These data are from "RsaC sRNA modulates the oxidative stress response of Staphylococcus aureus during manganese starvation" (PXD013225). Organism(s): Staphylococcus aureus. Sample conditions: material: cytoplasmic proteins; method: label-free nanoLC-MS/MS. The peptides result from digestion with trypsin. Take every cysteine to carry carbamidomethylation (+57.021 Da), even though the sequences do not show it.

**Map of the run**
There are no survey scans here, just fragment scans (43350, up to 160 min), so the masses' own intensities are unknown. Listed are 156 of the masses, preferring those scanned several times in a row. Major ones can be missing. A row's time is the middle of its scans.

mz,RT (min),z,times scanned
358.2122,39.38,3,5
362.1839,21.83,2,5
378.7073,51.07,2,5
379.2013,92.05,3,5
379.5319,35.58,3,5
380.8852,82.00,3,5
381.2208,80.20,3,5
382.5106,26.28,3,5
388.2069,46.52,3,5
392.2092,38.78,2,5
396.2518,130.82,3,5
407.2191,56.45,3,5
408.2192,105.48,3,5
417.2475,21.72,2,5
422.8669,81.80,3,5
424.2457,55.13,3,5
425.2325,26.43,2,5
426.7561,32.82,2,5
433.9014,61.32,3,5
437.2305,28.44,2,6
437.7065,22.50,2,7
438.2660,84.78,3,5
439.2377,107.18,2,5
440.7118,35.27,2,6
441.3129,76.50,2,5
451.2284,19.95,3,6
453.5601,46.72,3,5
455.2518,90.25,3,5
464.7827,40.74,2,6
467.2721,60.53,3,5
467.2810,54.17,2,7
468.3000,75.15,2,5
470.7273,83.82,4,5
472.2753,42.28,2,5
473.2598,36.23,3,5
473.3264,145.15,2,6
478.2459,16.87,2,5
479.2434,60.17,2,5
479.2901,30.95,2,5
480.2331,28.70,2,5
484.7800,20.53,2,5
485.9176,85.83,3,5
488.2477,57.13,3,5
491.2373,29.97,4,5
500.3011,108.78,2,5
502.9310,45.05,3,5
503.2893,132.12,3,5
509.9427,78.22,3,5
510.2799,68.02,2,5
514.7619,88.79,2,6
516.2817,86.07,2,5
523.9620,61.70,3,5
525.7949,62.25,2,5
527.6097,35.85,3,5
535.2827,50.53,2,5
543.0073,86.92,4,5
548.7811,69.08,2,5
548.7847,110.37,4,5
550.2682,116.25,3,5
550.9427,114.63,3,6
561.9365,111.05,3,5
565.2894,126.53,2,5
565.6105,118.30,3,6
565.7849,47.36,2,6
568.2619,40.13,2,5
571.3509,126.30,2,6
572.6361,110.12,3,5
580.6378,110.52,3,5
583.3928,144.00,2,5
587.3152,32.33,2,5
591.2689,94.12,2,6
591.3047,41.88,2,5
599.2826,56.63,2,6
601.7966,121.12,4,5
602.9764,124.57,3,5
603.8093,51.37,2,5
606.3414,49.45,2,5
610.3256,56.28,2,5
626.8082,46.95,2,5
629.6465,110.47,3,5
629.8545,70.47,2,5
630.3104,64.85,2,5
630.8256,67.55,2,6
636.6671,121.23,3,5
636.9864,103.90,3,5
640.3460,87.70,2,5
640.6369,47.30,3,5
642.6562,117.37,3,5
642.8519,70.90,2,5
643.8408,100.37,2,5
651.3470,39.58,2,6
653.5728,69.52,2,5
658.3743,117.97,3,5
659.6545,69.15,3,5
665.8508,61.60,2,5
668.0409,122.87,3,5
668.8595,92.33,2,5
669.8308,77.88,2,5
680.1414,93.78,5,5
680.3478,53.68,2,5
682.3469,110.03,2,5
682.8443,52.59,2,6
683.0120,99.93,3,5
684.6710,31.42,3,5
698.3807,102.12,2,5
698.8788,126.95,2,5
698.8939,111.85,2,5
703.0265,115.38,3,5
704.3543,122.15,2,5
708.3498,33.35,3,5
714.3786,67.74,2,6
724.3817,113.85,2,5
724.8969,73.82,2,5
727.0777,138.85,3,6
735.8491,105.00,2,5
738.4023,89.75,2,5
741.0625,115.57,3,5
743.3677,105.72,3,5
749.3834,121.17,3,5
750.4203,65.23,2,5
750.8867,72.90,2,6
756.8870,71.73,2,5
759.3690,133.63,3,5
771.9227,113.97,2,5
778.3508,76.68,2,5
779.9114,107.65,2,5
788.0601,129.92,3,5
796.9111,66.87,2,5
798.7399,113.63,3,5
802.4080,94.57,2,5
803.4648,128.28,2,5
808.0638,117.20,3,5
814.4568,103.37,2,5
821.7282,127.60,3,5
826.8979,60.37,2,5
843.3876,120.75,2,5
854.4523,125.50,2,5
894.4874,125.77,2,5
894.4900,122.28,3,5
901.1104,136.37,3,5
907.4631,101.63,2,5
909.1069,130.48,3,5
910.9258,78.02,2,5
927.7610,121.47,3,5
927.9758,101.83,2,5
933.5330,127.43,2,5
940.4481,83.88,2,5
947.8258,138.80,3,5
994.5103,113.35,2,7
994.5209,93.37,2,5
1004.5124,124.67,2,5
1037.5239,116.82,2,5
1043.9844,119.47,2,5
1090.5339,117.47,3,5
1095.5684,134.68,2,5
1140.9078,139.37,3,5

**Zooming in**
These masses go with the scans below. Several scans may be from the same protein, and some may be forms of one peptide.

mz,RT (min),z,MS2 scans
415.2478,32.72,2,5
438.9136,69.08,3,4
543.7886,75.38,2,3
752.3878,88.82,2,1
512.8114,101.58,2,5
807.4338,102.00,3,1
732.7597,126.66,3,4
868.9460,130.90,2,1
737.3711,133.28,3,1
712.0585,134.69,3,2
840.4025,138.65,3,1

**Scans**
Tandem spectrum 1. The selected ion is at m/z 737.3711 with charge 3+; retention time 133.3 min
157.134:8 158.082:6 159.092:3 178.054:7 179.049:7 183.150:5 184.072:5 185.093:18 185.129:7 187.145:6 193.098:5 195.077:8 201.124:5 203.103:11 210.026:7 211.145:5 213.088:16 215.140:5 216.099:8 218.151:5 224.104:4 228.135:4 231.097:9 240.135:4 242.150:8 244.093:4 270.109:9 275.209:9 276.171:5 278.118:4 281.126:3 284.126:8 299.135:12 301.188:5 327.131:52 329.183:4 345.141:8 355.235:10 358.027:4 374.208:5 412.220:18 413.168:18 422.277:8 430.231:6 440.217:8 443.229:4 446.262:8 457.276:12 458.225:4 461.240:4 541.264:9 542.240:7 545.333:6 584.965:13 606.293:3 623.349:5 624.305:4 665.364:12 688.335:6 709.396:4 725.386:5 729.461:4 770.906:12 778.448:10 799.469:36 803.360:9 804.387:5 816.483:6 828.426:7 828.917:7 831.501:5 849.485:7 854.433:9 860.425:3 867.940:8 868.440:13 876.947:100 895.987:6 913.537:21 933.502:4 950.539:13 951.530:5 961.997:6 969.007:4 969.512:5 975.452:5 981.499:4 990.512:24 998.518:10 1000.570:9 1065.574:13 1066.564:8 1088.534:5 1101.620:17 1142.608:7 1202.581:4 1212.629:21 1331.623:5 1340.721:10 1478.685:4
Peaks accounted for: y15^2+ = 876.947 | b4-H2O = 327.131 | y18^2+ = 990.512 | y10 = 1212.629 | internal PDAE = 413.168 | b2-H2O = 213.088 | y15-NH3^2+ = 868.440 | y8 = 950.539 | y5 = 665.364 | y13^2+ = 770.906 | a2 = 203.103 | y6 = 778.448 | y11 = 1340.721 | internal PDAEK = 541.264 | b3-H2O = 270.109 | y2 = 275.209 | b2 = 231.097 | b4 = 345.141 | internal TGG = 216.099 | b5-H2O = 440.217 | internal PDA = 284.126 | y3 = 422.277 | y15-H2O^2+ = 867.940 | y14^2+ = 828.426 | y7 = 849.485 | a5 = 430.231 | y17^2+ = 961.997 | internal PDAEKF = 688.335 | internal LP-CO = 183.150 | internal KF = 276.171 | internal LP = 211.145 | b5 = 458.225 | internal NE = 244.093 | internal IN = 228.135 | y18-H2O^2+ = 981.499 | internal AEK = 329.183
Candidate: ETGGLPDAEKFDTAINEFKK 0.99
Source protein: ATP synthase subunit alpha (atpA, P63675)
Probable co-eluting peptide: ALGLITEENGITSPSAIVGLEK, charge 3, m/z 738.08; its peaks: b2 = 185.129 | b3 = 242.150 | b4 = 355.235 | y4 = 446.262 | y5 = 545.333 | y8 = 816.483 | y9 = 913.537 | b10 = 998.518 | y10 = 1000.570 | y11 = 1101.620

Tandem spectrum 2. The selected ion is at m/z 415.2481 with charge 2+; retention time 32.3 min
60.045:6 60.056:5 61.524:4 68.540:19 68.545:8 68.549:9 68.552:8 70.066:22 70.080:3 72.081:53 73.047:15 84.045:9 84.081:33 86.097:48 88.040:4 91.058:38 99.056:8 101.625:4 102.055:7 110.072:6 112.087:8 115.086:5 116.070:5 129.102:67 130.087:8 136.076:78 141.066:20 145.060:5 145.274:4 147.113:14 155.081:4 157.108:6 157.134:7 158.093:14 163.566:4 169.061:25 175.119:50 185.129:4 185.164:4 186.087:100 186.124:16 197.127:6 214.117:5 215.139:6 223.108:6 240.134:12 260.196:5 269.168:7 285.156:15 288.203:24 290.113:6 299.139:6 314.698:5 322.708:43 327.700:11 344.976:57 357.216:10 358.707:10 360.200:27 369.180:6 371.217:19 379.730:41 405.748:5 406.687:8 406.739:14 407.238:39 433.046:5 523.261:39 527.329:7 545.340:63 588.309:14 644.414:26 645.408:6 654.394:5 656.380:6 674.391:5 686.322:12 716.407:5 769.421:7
Peaks accounted for: b2 = 186.087 | y4 = 545.340 | imm. V = 72.081 | y1 = 175.119 | imm. L/I = 86.097 | y5^2+ = 322.708 | y6^2+ = 379.730 | imm. K-NH3 = 84.081 | y5 = 644.414 | b2-NH3 = 169.061 | y2 = 288.203 | y6-NH3^2+ = 371.217 | internal NV-CO = 186.124 | b3 = 285.156 | p-NH3^2+ = 406.739 | a2 = 158.093 | internal VEK = 357.216 | imm. E-H2O = 84.045 | imm. R-NH3 = 112.087 | y4-H2O = 527.329 | imm. E = 102.055 | y1-H2O = 157.108 | internal NV = 214.117
Candidate: ANVEKLR 0.95
Source protein: ATP synthase subunit alpha (atpA, P63675)

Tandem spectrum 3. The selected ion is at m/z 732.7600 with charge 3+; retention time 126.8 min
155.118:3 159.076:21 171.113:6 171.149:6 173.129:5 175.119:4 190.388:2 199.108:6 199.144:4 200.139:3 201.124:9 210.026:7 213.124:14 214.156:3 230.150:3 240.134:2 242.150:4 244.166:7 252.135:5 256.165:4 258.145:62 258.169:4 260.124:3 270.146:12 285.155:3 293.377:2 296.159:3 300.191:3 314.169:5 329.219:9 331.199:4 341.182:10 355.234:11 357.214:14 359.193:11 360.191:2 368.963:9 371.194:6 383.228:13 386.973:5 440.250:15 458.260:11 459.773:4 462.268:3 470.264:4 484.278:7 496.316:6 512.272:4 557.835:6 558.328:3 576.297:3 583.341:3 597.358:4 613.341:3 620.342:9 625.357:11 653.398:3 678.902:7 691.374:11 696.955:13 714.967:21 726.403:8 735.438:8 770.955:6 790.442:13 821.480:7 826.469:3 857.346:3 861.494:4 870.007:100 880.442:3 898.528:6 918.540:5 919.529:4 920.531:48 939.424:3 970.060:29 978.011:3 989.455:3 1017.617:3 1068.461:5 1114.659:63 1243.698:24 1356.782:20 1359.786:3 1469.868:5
Peaks accounted for: y17^2+ = 870.007 | y11 = 1114.659 | b3 = 258.145 | y18^2+ = 920.531 | y19^2+ = 970.060 | y12 = 1243.698 | b2 = 159.076 | y13 = 1356.782 | b5-H2O = 440.250 | b4 = 357.214 | y8 = 790.442 | internal PTAI = 383.228 | internal PTA = 270.146 | y7 = 691.374 | internal GTTV = 359.193 | b5 = 458.260 | internal PTAILE = 625.357 | a4 = 329.219 | y6 = 620.342 | internal VT = 201.124 | y14^2+ = 735.438 | y13^2+ = 678.902 | y16^2+ = 821.480 | y15^2+ = 770.955 | internal PTAIL = 496.316 | y11^2+ = 557.835 | internal VA = 171.113 | internal TPTA = 371.194 | internal VV-CO = 171.149 | internal TP = 199.108 | internal PTA-H2O = 252.135 | y14 = 1469.868 | internal VT-CO = 173.129 | y9 = 918.540 | y1 = 175.119 | internal GVV = 256.165 | y9^2+ = 459.773 | internal VV = 199.144 | y17-NH3^2+ = 861.494 | a3 = 230.150 | y4 = 462.268 | internal GTT = 260.124 | internal VVT = 300.191 | b3-H2O = 240.134
Candidate: TGVVTPTAILEPVKVAGTTVSR 0.99
Source protein: DNA ligase (ligA, Q9AIU7)

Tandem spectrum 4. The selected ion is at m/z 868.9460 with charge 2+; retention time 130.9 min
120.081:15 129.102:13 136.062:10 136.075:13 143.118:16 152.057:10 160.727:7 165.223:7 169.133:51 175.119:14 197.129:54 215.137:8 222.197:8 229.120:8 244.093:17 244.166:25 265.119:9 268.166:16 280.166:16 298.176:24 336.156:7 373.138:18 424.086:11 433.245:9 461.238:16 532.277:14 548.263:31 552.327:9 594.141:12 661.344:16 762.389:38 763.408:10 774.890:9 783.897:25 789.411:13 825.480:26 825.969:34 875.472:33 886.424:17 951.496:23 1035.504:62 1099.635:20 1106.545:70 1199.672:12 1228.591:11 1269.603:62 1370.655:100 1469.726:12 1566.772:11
Peaks accounted for: y12 = 1370.655 | y10 = 1106.545 | y11 = 1269.603 | y9 = 1035.504 | internal PV = 197.129 | internal PV-CO = 169.133 | y7 = 762.389 | y8 = 875.472 | y5 = 548.263 | y14^2+ = 783.897 | internal PVT = 298.176 | y6 = 661.344 | a2 = 143.118 | b3 = 268.166 | internal PVT-H2O = 280.166 | internal PVTY = 461.238 | internal PVTYA = 532.277 | y1 = 175.119 | imm. Y = 136.075 | y13 = 1469.726 | y14 = 1566.772 | internal TY = 265.119 | y14-H2O^2+ = 774.890 | internal LT = 215.137 | internal TYA = 336.156
Candidate: GIPVTYACLTLGQMGR 0.99
Source protein: Deacetylase (QU38_09850, A0A9Q1YGJ5)

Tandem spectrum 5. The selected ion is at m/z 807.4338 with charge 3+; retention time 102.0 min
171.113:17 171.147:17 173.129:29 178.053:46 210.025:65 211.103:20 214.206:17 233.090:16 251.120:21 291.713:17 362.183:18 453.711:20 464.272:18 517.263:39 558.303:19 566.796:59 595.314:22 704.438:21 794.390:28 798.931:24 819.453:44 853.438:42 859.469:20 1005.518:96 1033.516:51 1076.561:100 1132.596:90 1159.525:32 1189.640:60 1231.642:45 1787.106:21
Peaks accounted for: y11 = 1076.561 | y10 = 1005.518 | b11 = 1132.596 | y12 = 1189.640 | b11^2+ = 566.796 | b10 = 1033.516 | b12 = 1231.642 | y8 = 819.453 | b10^2+ = 517.263 | a2 = 173.129 | y12^2+ = 595.314 | y7 = 704.438 | y17^2+ = 859.469
Candidate: VTSSVTKNTDVVIAGEDAGSKLTK 0.90
Source protein: DNA ligase (ligA, Q9AIU7)

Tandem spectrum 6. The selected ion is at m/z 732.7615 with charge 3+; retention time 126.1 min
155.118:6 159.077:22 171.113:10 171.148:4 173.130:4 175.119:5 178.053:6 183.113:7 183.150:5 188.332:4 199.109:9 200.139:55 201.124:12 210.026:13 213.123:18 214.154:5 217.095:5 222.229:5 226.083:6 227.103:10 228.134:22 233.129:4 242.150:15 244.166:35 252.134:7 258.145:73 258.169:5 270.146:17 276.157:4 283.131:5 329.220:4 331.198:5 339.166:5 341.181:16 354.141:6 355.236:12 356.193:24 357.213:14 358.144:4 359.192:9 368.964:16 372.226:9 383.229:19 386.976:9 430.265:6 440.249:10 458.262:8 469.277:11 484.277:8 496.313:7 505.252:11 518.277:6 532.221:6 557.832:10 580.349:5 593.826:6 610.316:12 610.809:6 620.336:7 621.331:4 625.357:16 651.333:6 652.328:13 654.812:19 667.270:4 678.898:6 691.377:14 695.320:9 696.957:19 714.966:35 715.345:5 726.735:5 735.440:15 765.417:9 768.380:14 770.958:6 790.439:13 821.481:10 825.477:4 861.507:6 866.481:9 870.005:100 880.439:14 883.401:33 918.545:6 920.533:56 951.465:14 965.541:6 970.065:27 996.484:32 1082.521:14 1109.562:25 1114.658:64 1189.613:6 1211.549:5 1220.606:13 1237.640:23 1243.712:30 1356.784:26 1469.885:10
Same precursor as scan 3. The peaks in common include scan 3's y13^2+, y14, y14^2+, y15^2+, y16^2+, y17^2+, y18^2+ and y19^2+.
Peaks accounted for: y17^2+ = 870.005 | b3 = 258.145 | y11 = 1114.658 | y18^2+ = 920.533 | y12 = 1243.712 | y19^2+ = 970.065 | y13 = 1356.784 | b2 = 159.077 | internal VAG = 228.134 | internal PTAI = 383.229 | internal PTA = 270.146 | internal PTAILE = 625.357 | y14^2+ = 735.440 | b4 = 357.213 | y7 = 691.377 | y8 = 790.439 | y16^2+ = 821.481 | b5-H2O = 440.249 | y14 = 1469.885 | y11^2+ = 557.832 | internal GTTV = 359.192 | b5 = 458.262 | internal PTA-H2O = 252.134 | internal PTAIL = 496.313 | y6 = 620.336 | y13^2+ = 678.898 | y15^2+ = 770.958 | a5 = 430.265 | y9 = 918.545 | y1 = 175.119 | a4 = 329.220
Candidate: TGVVTPTAILEPVKVAGTTVSR 0.99
Source protein: DNA ligase (ligA, Q9AIU7)

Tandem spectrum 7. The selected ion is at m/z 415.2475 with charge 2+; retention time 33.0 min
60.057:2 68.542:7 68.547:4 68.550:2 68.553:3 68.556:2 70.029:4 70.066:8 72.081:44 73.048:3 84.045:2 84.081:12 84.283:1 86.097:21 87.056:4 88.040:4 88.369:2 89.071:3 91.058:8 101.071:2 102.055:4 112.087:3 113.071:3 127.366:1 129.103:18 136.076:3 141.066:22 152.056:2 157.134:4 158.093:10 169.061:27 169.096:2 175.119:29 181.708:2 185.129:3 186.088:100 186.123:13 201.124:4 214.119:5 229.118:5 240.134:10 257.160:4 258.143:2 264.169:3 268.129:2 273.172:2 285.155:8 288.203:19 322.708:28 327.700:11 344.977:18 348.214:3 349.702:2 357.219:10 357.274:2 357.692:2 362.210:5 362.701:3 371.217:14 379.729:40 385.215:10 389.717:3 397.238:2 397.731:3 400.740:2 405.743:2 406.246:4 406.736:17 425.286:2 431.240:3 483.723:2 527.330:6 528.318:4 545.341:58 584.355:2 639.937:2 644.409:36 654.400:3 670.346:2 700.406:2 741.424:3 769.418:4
Same precursor as scan 2. Shared peaks include that scan's b2, b3, y1, y2, y4, y5, y5^2+ and y6^2+.
Peaks accounted for: b2 = 186.088 | y4 = 545.341 | imm. V = 72.081 | y6^2+ = 379.729 | y5 = 644.409 | y1 = 175.119 | y5^2+ = 322.708 | b2-NH3 = 169.061 | imm. L/I = 86.097 | y2 = 288.203 | p-NH3^2+ = 406.736 | y6-NH3^2+ = 371.217 | internal NV-CO = 186.123 | imm. K-NH3 = 84.081 | a2 = 158.093 | internal EK-H2O = 240.134 | b3 = 285.155 | y4-H2O = 527.330 | internal VE = 229.118 | internal NV = 214.119 | a3 = 257.160 | imm. E = 102.055 | p-H2O^2+ = 406.246 | internal VE-CO = 201.124 | imm. N = 87.056 | y4-NH3 = 528.318 | imm. R-NH3 = 112.087 | y4-H2O^2+ = 264.169 | y6-NH3 = 741.424 | imm. E-H2O = 84.045 | y4^2+ = 273.172 | internal EK = 258.143 | b3-NH3 = 268.129
Candidate: ANVEKLR 0.99
Source protein: ATP synthase subunit alpha (atpA, P63675)

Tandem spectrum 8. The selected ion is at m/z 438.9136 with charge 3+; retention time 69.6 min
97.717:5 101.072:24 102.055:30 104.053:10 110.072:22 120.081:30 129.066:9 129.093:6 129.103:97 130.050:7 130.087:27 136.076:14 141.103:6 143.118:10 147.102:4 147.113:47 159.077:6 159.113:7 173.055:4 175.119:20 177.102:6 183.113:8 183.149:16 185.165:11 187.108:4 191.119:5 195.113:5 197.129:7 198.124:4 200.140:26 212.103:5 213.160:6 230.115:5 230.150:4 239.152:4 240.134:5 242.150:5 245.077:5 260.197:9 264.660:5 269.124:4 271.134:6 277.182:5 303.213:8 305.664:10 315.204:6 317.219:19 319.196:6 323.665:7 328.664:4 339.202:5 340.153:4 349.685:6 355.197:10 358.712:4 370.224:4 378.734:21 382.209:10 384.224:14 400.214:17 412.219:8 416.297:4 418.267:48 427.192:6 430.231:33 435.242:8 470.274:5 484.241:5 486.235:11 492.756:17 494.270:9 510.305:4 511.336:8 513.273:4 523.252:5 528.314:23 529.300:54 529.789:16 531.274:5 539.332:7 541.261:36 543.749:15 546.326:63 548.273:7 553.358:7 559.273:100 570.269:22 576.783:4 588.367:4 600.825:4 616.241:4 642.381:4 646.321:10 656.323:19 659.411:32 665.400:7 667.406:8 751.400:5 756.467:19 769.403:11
Peaks accounted for: b5 = 559.273 | y1-H2O = 129.103 | y5 = 546.326 | y5-NH3 = 529.300 | y4 = 418.267 | y1 = 147.113 | b5-H2O = 541.261 | b4 = 430.231 | y6 = 659.411 | imm. E = 102.055 | y1-NH3 = 130.087 | imm. Q = 101.072 | y5-H2O = 528.314 | y7^2+ = 378.734 | y3 = 317.219 | y7 = 756.467 | b6 = 656.323 | b7 = 769.403 | y2 = 260.197 | b4-H2O = 412.219 | y3^2+ = 159.113 | b3 = 315.204 | internal TG = 159.077 | b5-H2O^2+ = 271.134 | b7-H2O = 751.400 | internal QT-H2O = 212.103 | internal DE = 245.077 | internal PLQ = 339.202 | internal LQ = 242.150 | y5-H2O^2+ = 264.660 | internal QT = 230.115 | b2-H2O = 198.124 | y7-NH3^2+ = 370.224 | y6-NH3 = 642.381 | b6^2+ = 328.664 | internal SV = 187.108
Candidate: KSVDEPLQTGIK 0.99
Source protein: ATP synthase subunit alpha (atpA, P63675)

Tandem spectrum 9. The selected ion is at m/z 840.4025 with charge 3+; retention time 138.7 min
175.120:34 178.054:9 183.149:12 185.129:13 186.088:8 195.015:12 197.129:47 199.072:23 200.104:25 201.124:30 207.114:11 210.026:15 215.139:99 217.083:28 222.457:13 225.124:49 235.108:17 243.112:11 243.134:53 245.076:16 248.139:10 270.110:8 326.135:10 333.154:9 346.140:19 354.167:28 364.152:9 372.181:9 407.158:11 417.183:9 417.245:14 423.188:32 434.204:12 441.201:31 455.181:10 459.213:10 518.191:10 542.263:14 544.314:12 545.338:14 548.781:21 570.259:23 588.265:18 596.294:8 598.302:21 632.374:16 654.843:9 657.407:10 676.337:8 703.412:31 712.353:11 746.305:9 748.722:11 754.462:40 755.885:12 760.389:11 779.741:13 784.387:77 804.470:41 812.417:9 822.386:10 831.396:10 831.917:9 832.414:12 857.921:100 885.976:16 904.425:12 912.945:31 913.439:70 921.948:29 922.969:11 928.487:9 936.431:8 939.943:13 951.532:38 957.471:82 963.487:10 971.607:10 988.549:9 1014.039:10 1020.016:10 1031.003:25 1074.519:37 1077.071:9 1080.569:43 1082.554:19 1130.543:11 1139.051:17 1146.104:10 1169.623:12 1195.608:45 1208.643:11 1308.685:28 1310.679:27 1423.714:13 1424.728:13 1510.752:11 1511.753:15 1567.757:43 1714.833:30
Peaks accounted for: y15^2+ = 857.921 | a2 = 215.139 | y17^2+ = 957.471 | y14^2+ = 784.387 | y16-NH3^2+ = 913.439 | b2 = 243.134 | b2-H2O = 225.124 | y10 = 1195.608 | y14 = 1567.757 | y9 = 1080.569 | y7 = 804.470 | y8 = 951.532 | y19^2+ = 1074.519 | y1 = 175.120 | y6 = 703.412 | y16-H2O^2+ = 912.945 | b4-H2O = 441.201 | y15 = 1714.833 | y16^2+ = 921.948 | internal ES = 217.083 | b3-H2O = 354.167 | y11 = 1308.685 | internal AQ = 200.104 | y18^2+ = 1031.003 | internal ES-H2O = 199.072 | y10^2+ = 598.302 | internal ESF-H2O = 346.140 | b5-H2O = 588.265 | y20^2+ = 1139.051 | internal SF = 235.108 | y5 = 632.374 | internal DE = 245.076 | y13 13C = 1511.753 | y3 = 417.245 | y4 = 545.338 | y12 13C = 1424.728 | y12 = 1423.714 | internal SFAQ = 434.204 | y13^2+ = 755.885 | internal FGSD = 407.158 | y13 = 1510.752 | y12^2+ = 712.353 | internal SF-CO = 207.114 | y20-NH3^2+ = 1130.543 | b4 = 459.213 | internal ESF = 364.152 | b3 = 372.181 | y11^2+ = 654.843
Candidate: ELESFAQFGSDLDEFTASKLER 0.99
Source protein: ATP synthase subunit alpha (atpA, P63675)

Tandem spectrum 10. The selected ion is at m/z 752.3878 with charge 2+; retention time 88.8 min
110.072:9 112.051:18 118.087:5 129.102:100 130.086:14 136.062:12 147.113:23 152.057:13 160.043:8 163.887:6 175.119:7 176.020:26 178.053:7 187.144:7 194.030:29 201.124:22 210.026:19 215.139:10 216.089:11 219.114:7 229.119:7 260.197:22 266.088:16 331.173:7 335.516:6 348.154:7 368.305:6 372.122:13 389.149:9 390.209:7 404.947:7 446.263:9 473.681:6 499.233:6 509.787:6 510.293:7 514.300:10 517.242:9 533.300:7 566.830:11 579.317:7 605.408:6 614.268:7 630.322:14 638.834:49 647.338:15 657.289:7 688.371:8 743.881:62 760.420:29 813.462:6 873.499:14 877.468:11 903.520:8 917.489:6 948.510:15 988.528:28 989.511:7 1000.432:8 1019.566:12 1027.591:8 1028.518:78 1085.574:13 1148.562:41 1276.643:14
Peaks accounted for: y1-H2O = 129.102 | p-NH3^2+ = 743.881 | y1 = 147.113 | y2 = 260.197 | y9 = 948.510 | y1-NH3 = 130.086 | y10 = 1085.574 | y8 = 877.468 | imm. H = 110.072 | b10 = 1000.432 | b12-NH3^2+ = 614.268 | b2 = 219.114 | b3 = 348.154
Candidate: AFEAHASQTGPFLK 0.90
Source protein: Deacetylase (QU38_09850, A0A9Q1YGJ5)
Probable co-eluting peptide: EVKCDILNSGELK, charge 2, m/z 752.89; its peaks: b2 = 229.119 | y4 = 446.263 | b4 = 517.242 | y6 = 647.338 | y7 = 760.420 | y8 = 873.499 | y9 = 988.528 | y10 = 1148.562

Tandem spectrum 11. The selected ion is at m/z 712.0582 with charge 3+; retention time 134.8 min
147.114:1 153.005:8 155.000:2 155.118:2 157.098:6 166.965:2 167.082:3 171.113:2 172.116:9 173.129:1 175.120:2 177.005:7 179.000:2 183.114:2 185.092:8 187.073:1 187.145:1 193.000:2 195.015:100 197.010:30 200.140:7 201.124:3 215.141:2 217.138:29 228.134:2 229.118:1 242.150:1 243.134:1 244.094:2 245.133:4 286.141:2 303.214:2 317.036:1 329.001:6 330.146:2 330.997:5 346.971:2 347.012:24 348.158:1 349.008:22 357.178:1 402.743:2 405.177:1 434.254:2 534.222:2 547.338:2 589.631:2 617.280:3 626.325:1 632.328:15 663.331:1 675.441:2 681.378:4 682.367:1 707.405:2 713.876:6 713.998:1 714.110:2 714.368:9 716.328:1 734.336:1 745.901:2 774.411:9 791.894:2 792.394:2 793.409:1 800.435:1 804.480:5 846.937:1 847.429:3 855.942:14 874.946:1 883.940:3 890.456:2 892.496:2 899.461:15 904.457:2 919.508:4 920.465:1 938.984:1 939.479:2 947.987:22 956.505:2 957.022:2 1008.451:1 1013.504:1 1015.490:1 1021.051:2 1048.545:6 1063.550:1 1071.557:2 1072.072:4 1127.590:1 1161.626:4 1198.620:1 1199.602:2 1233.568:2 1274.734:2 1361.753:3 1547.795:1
Peaks accounted for: -
Candidate: unidentified

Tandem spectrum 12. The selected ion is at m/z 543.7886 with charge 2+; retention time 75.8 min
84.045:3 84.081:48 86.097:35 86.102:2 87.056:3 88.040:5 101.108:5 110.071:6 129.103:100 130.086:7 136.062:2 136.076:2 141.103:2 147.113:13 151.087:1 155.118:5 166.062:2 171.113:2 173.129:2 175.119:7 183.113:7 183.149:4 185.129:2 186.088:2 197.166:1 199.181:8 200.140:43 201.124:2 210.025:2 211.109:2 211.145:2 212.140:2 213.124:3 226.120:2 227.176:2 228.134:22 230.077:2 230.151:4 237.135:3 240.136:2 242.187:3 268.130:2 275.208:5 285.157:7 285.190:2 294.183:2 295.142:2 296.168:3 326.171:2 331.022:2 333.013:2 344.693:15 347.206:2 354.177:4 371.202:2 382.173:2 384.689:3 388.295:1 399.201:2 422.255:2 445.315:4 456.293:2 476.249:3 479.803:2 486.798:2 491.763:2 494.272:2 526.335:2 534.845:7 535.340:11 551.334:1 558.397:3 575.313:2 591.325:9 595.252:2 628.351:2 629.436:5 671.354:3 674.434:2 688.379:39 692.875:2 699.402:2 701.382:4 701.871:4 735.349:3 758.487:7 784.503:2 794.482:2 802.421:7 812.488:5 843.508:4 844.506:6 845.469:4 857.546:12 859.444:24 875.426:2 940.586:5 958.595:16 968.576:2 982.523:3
Peaks accounted for: a2 = 200.140 | y6 = 688.379 | imm. L/I = 86.097 | y8 = 859.444 | b2 = 228.134 | y6^2+ = 344.693 | y5 = 591.325 | y1 = 175.119 | b3 = 285.157 | y7 = 802.421 | a1 = 87.056 | y6-NH3 = 671.354 | y5^2+ = 296.168 | b2-NH3 = 211.109 | b4 = 399.201 | b3-NH3 = 268.130 | b4-NH3 = 382.173 | a4 = 371.202 | y4 = 494.272 | y3 = 347.206
Candidate: NLGNPPFATR 0.99
Source protein: Deacetylase (QU38_09850, A0A9Q1YGJ5)
Probable co-eluting peptide: KTVEALGLKK, charge 2, m/z 543.85; its peaks: y1 = 147.113 | b2 = 230.151 | y2 = 275.208 | y3 = 388.295 | y4 = 445.315 | y5 = 558.397 | y6 = 629.436 | b7 = 699.402 | b8 = 812.488 | y8 = 857.546 | b9 = 940.586 | y9 = 958.595

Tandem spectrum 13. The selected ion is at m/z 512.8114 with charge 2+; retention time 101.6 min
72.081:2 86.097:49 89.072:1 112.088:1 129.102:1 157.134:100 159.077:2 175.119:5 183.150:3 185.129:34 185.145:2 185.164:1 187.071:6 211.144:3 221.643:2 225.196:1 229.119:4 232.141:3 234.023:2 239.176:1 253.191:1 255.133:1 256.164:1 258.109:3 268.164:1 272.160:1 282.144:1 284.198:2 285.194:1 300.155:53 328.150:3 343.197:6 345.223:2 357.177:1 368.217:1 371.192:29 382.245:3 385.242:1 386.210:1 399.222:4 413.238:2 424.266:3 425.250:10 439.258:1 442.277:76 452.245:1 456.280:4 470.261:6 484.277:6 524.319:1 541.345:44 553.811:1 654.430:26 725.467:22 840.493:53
Peaks accounted for: a2 = 157.134 | y4 = 442.277 | b3 = 300.155 | y8 = 840.493 | imm. L/I = 86.097 | y5 = 541.345 | b2 = 185.129 | b4 = 371.192 | y6 = 654.430 | y7 = 725.467 | y4-NH3 = 425.250 | a4 = 343.197 | b5 = 484.277 | internal DA = 187.071 | y1 = 175.119 | internal ID = 229.119 | internal DALV = 399.222 | a5 = 456.280 | internal PI = 211.144 | y2 = 232.141 | y4-H2O = 424.266 | internal PI-CO = 183.150 | internal IDAL = 413.238 | internal ALV = 284.198 | internal DA-CO = 159.077 | y3 = 345.223 | imm. V = 72.081 | a3 = 272.160 | internal PIG = 268.164 | b3-H2O = 282.144 | y5-NH3 = 524.319 | imm. R-NH3 = 112.088
Candidate: AIDALVPIGR 0.99
Source protein: ATP synthase subunit alpha (atpA, P63675)

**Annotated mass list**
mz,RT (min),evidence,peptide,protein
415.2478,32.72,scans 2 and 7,ANVEKLR,atpA
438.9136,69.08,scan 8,KSVDEPLQTGIK,atpA
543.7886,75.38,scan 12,NLGNPPFATR,Deacetylase (A0A9Q1YGJ5)
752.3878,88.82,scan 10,AFEAHASQTGPFLK,Deacetylase (A0A9Q1YGJ5)
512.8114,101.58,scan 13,AIDALVPIGR,atpA
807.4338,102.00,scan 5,VTSSVTKNTDVVIAGEDAGSKLTK,ligA
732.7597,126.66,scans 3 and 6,TGVVTPTAILEPVKVAGTTVSR,ligA
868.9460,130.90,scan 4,GIPVTYACLTLGQMGR,Deacetylase (A0A9Q1YGJ5)
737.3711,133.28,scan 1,ETGGLPDAEKFDTAINEFKK,atpA
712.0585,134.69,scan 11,unknown,-
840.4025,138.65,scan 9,ELESFAQFGSDLDEFTASKLER,atpA

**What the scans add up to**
- Scans 1, 2, 7, 8, 9 and 13: 5 peptides of ATP synthase subunit alpha (atpA, P63675). These scans cover residues 140-161, 207-213, 391-412 and 477-496 of its 502 residues.
- Scans 3, 5 and 6: 2 peptides of DNA ligase (ligA, Q9AIU7). These scans cover residues 327-348 and 621-644 of its 667 residues.
- Scans 4, 10 and 12: 3 peptides of Deacetylase (QU38_09850, A0A9Q1YGJ5). These scans cover residues 32-57 and 181-194 of its 221 residues.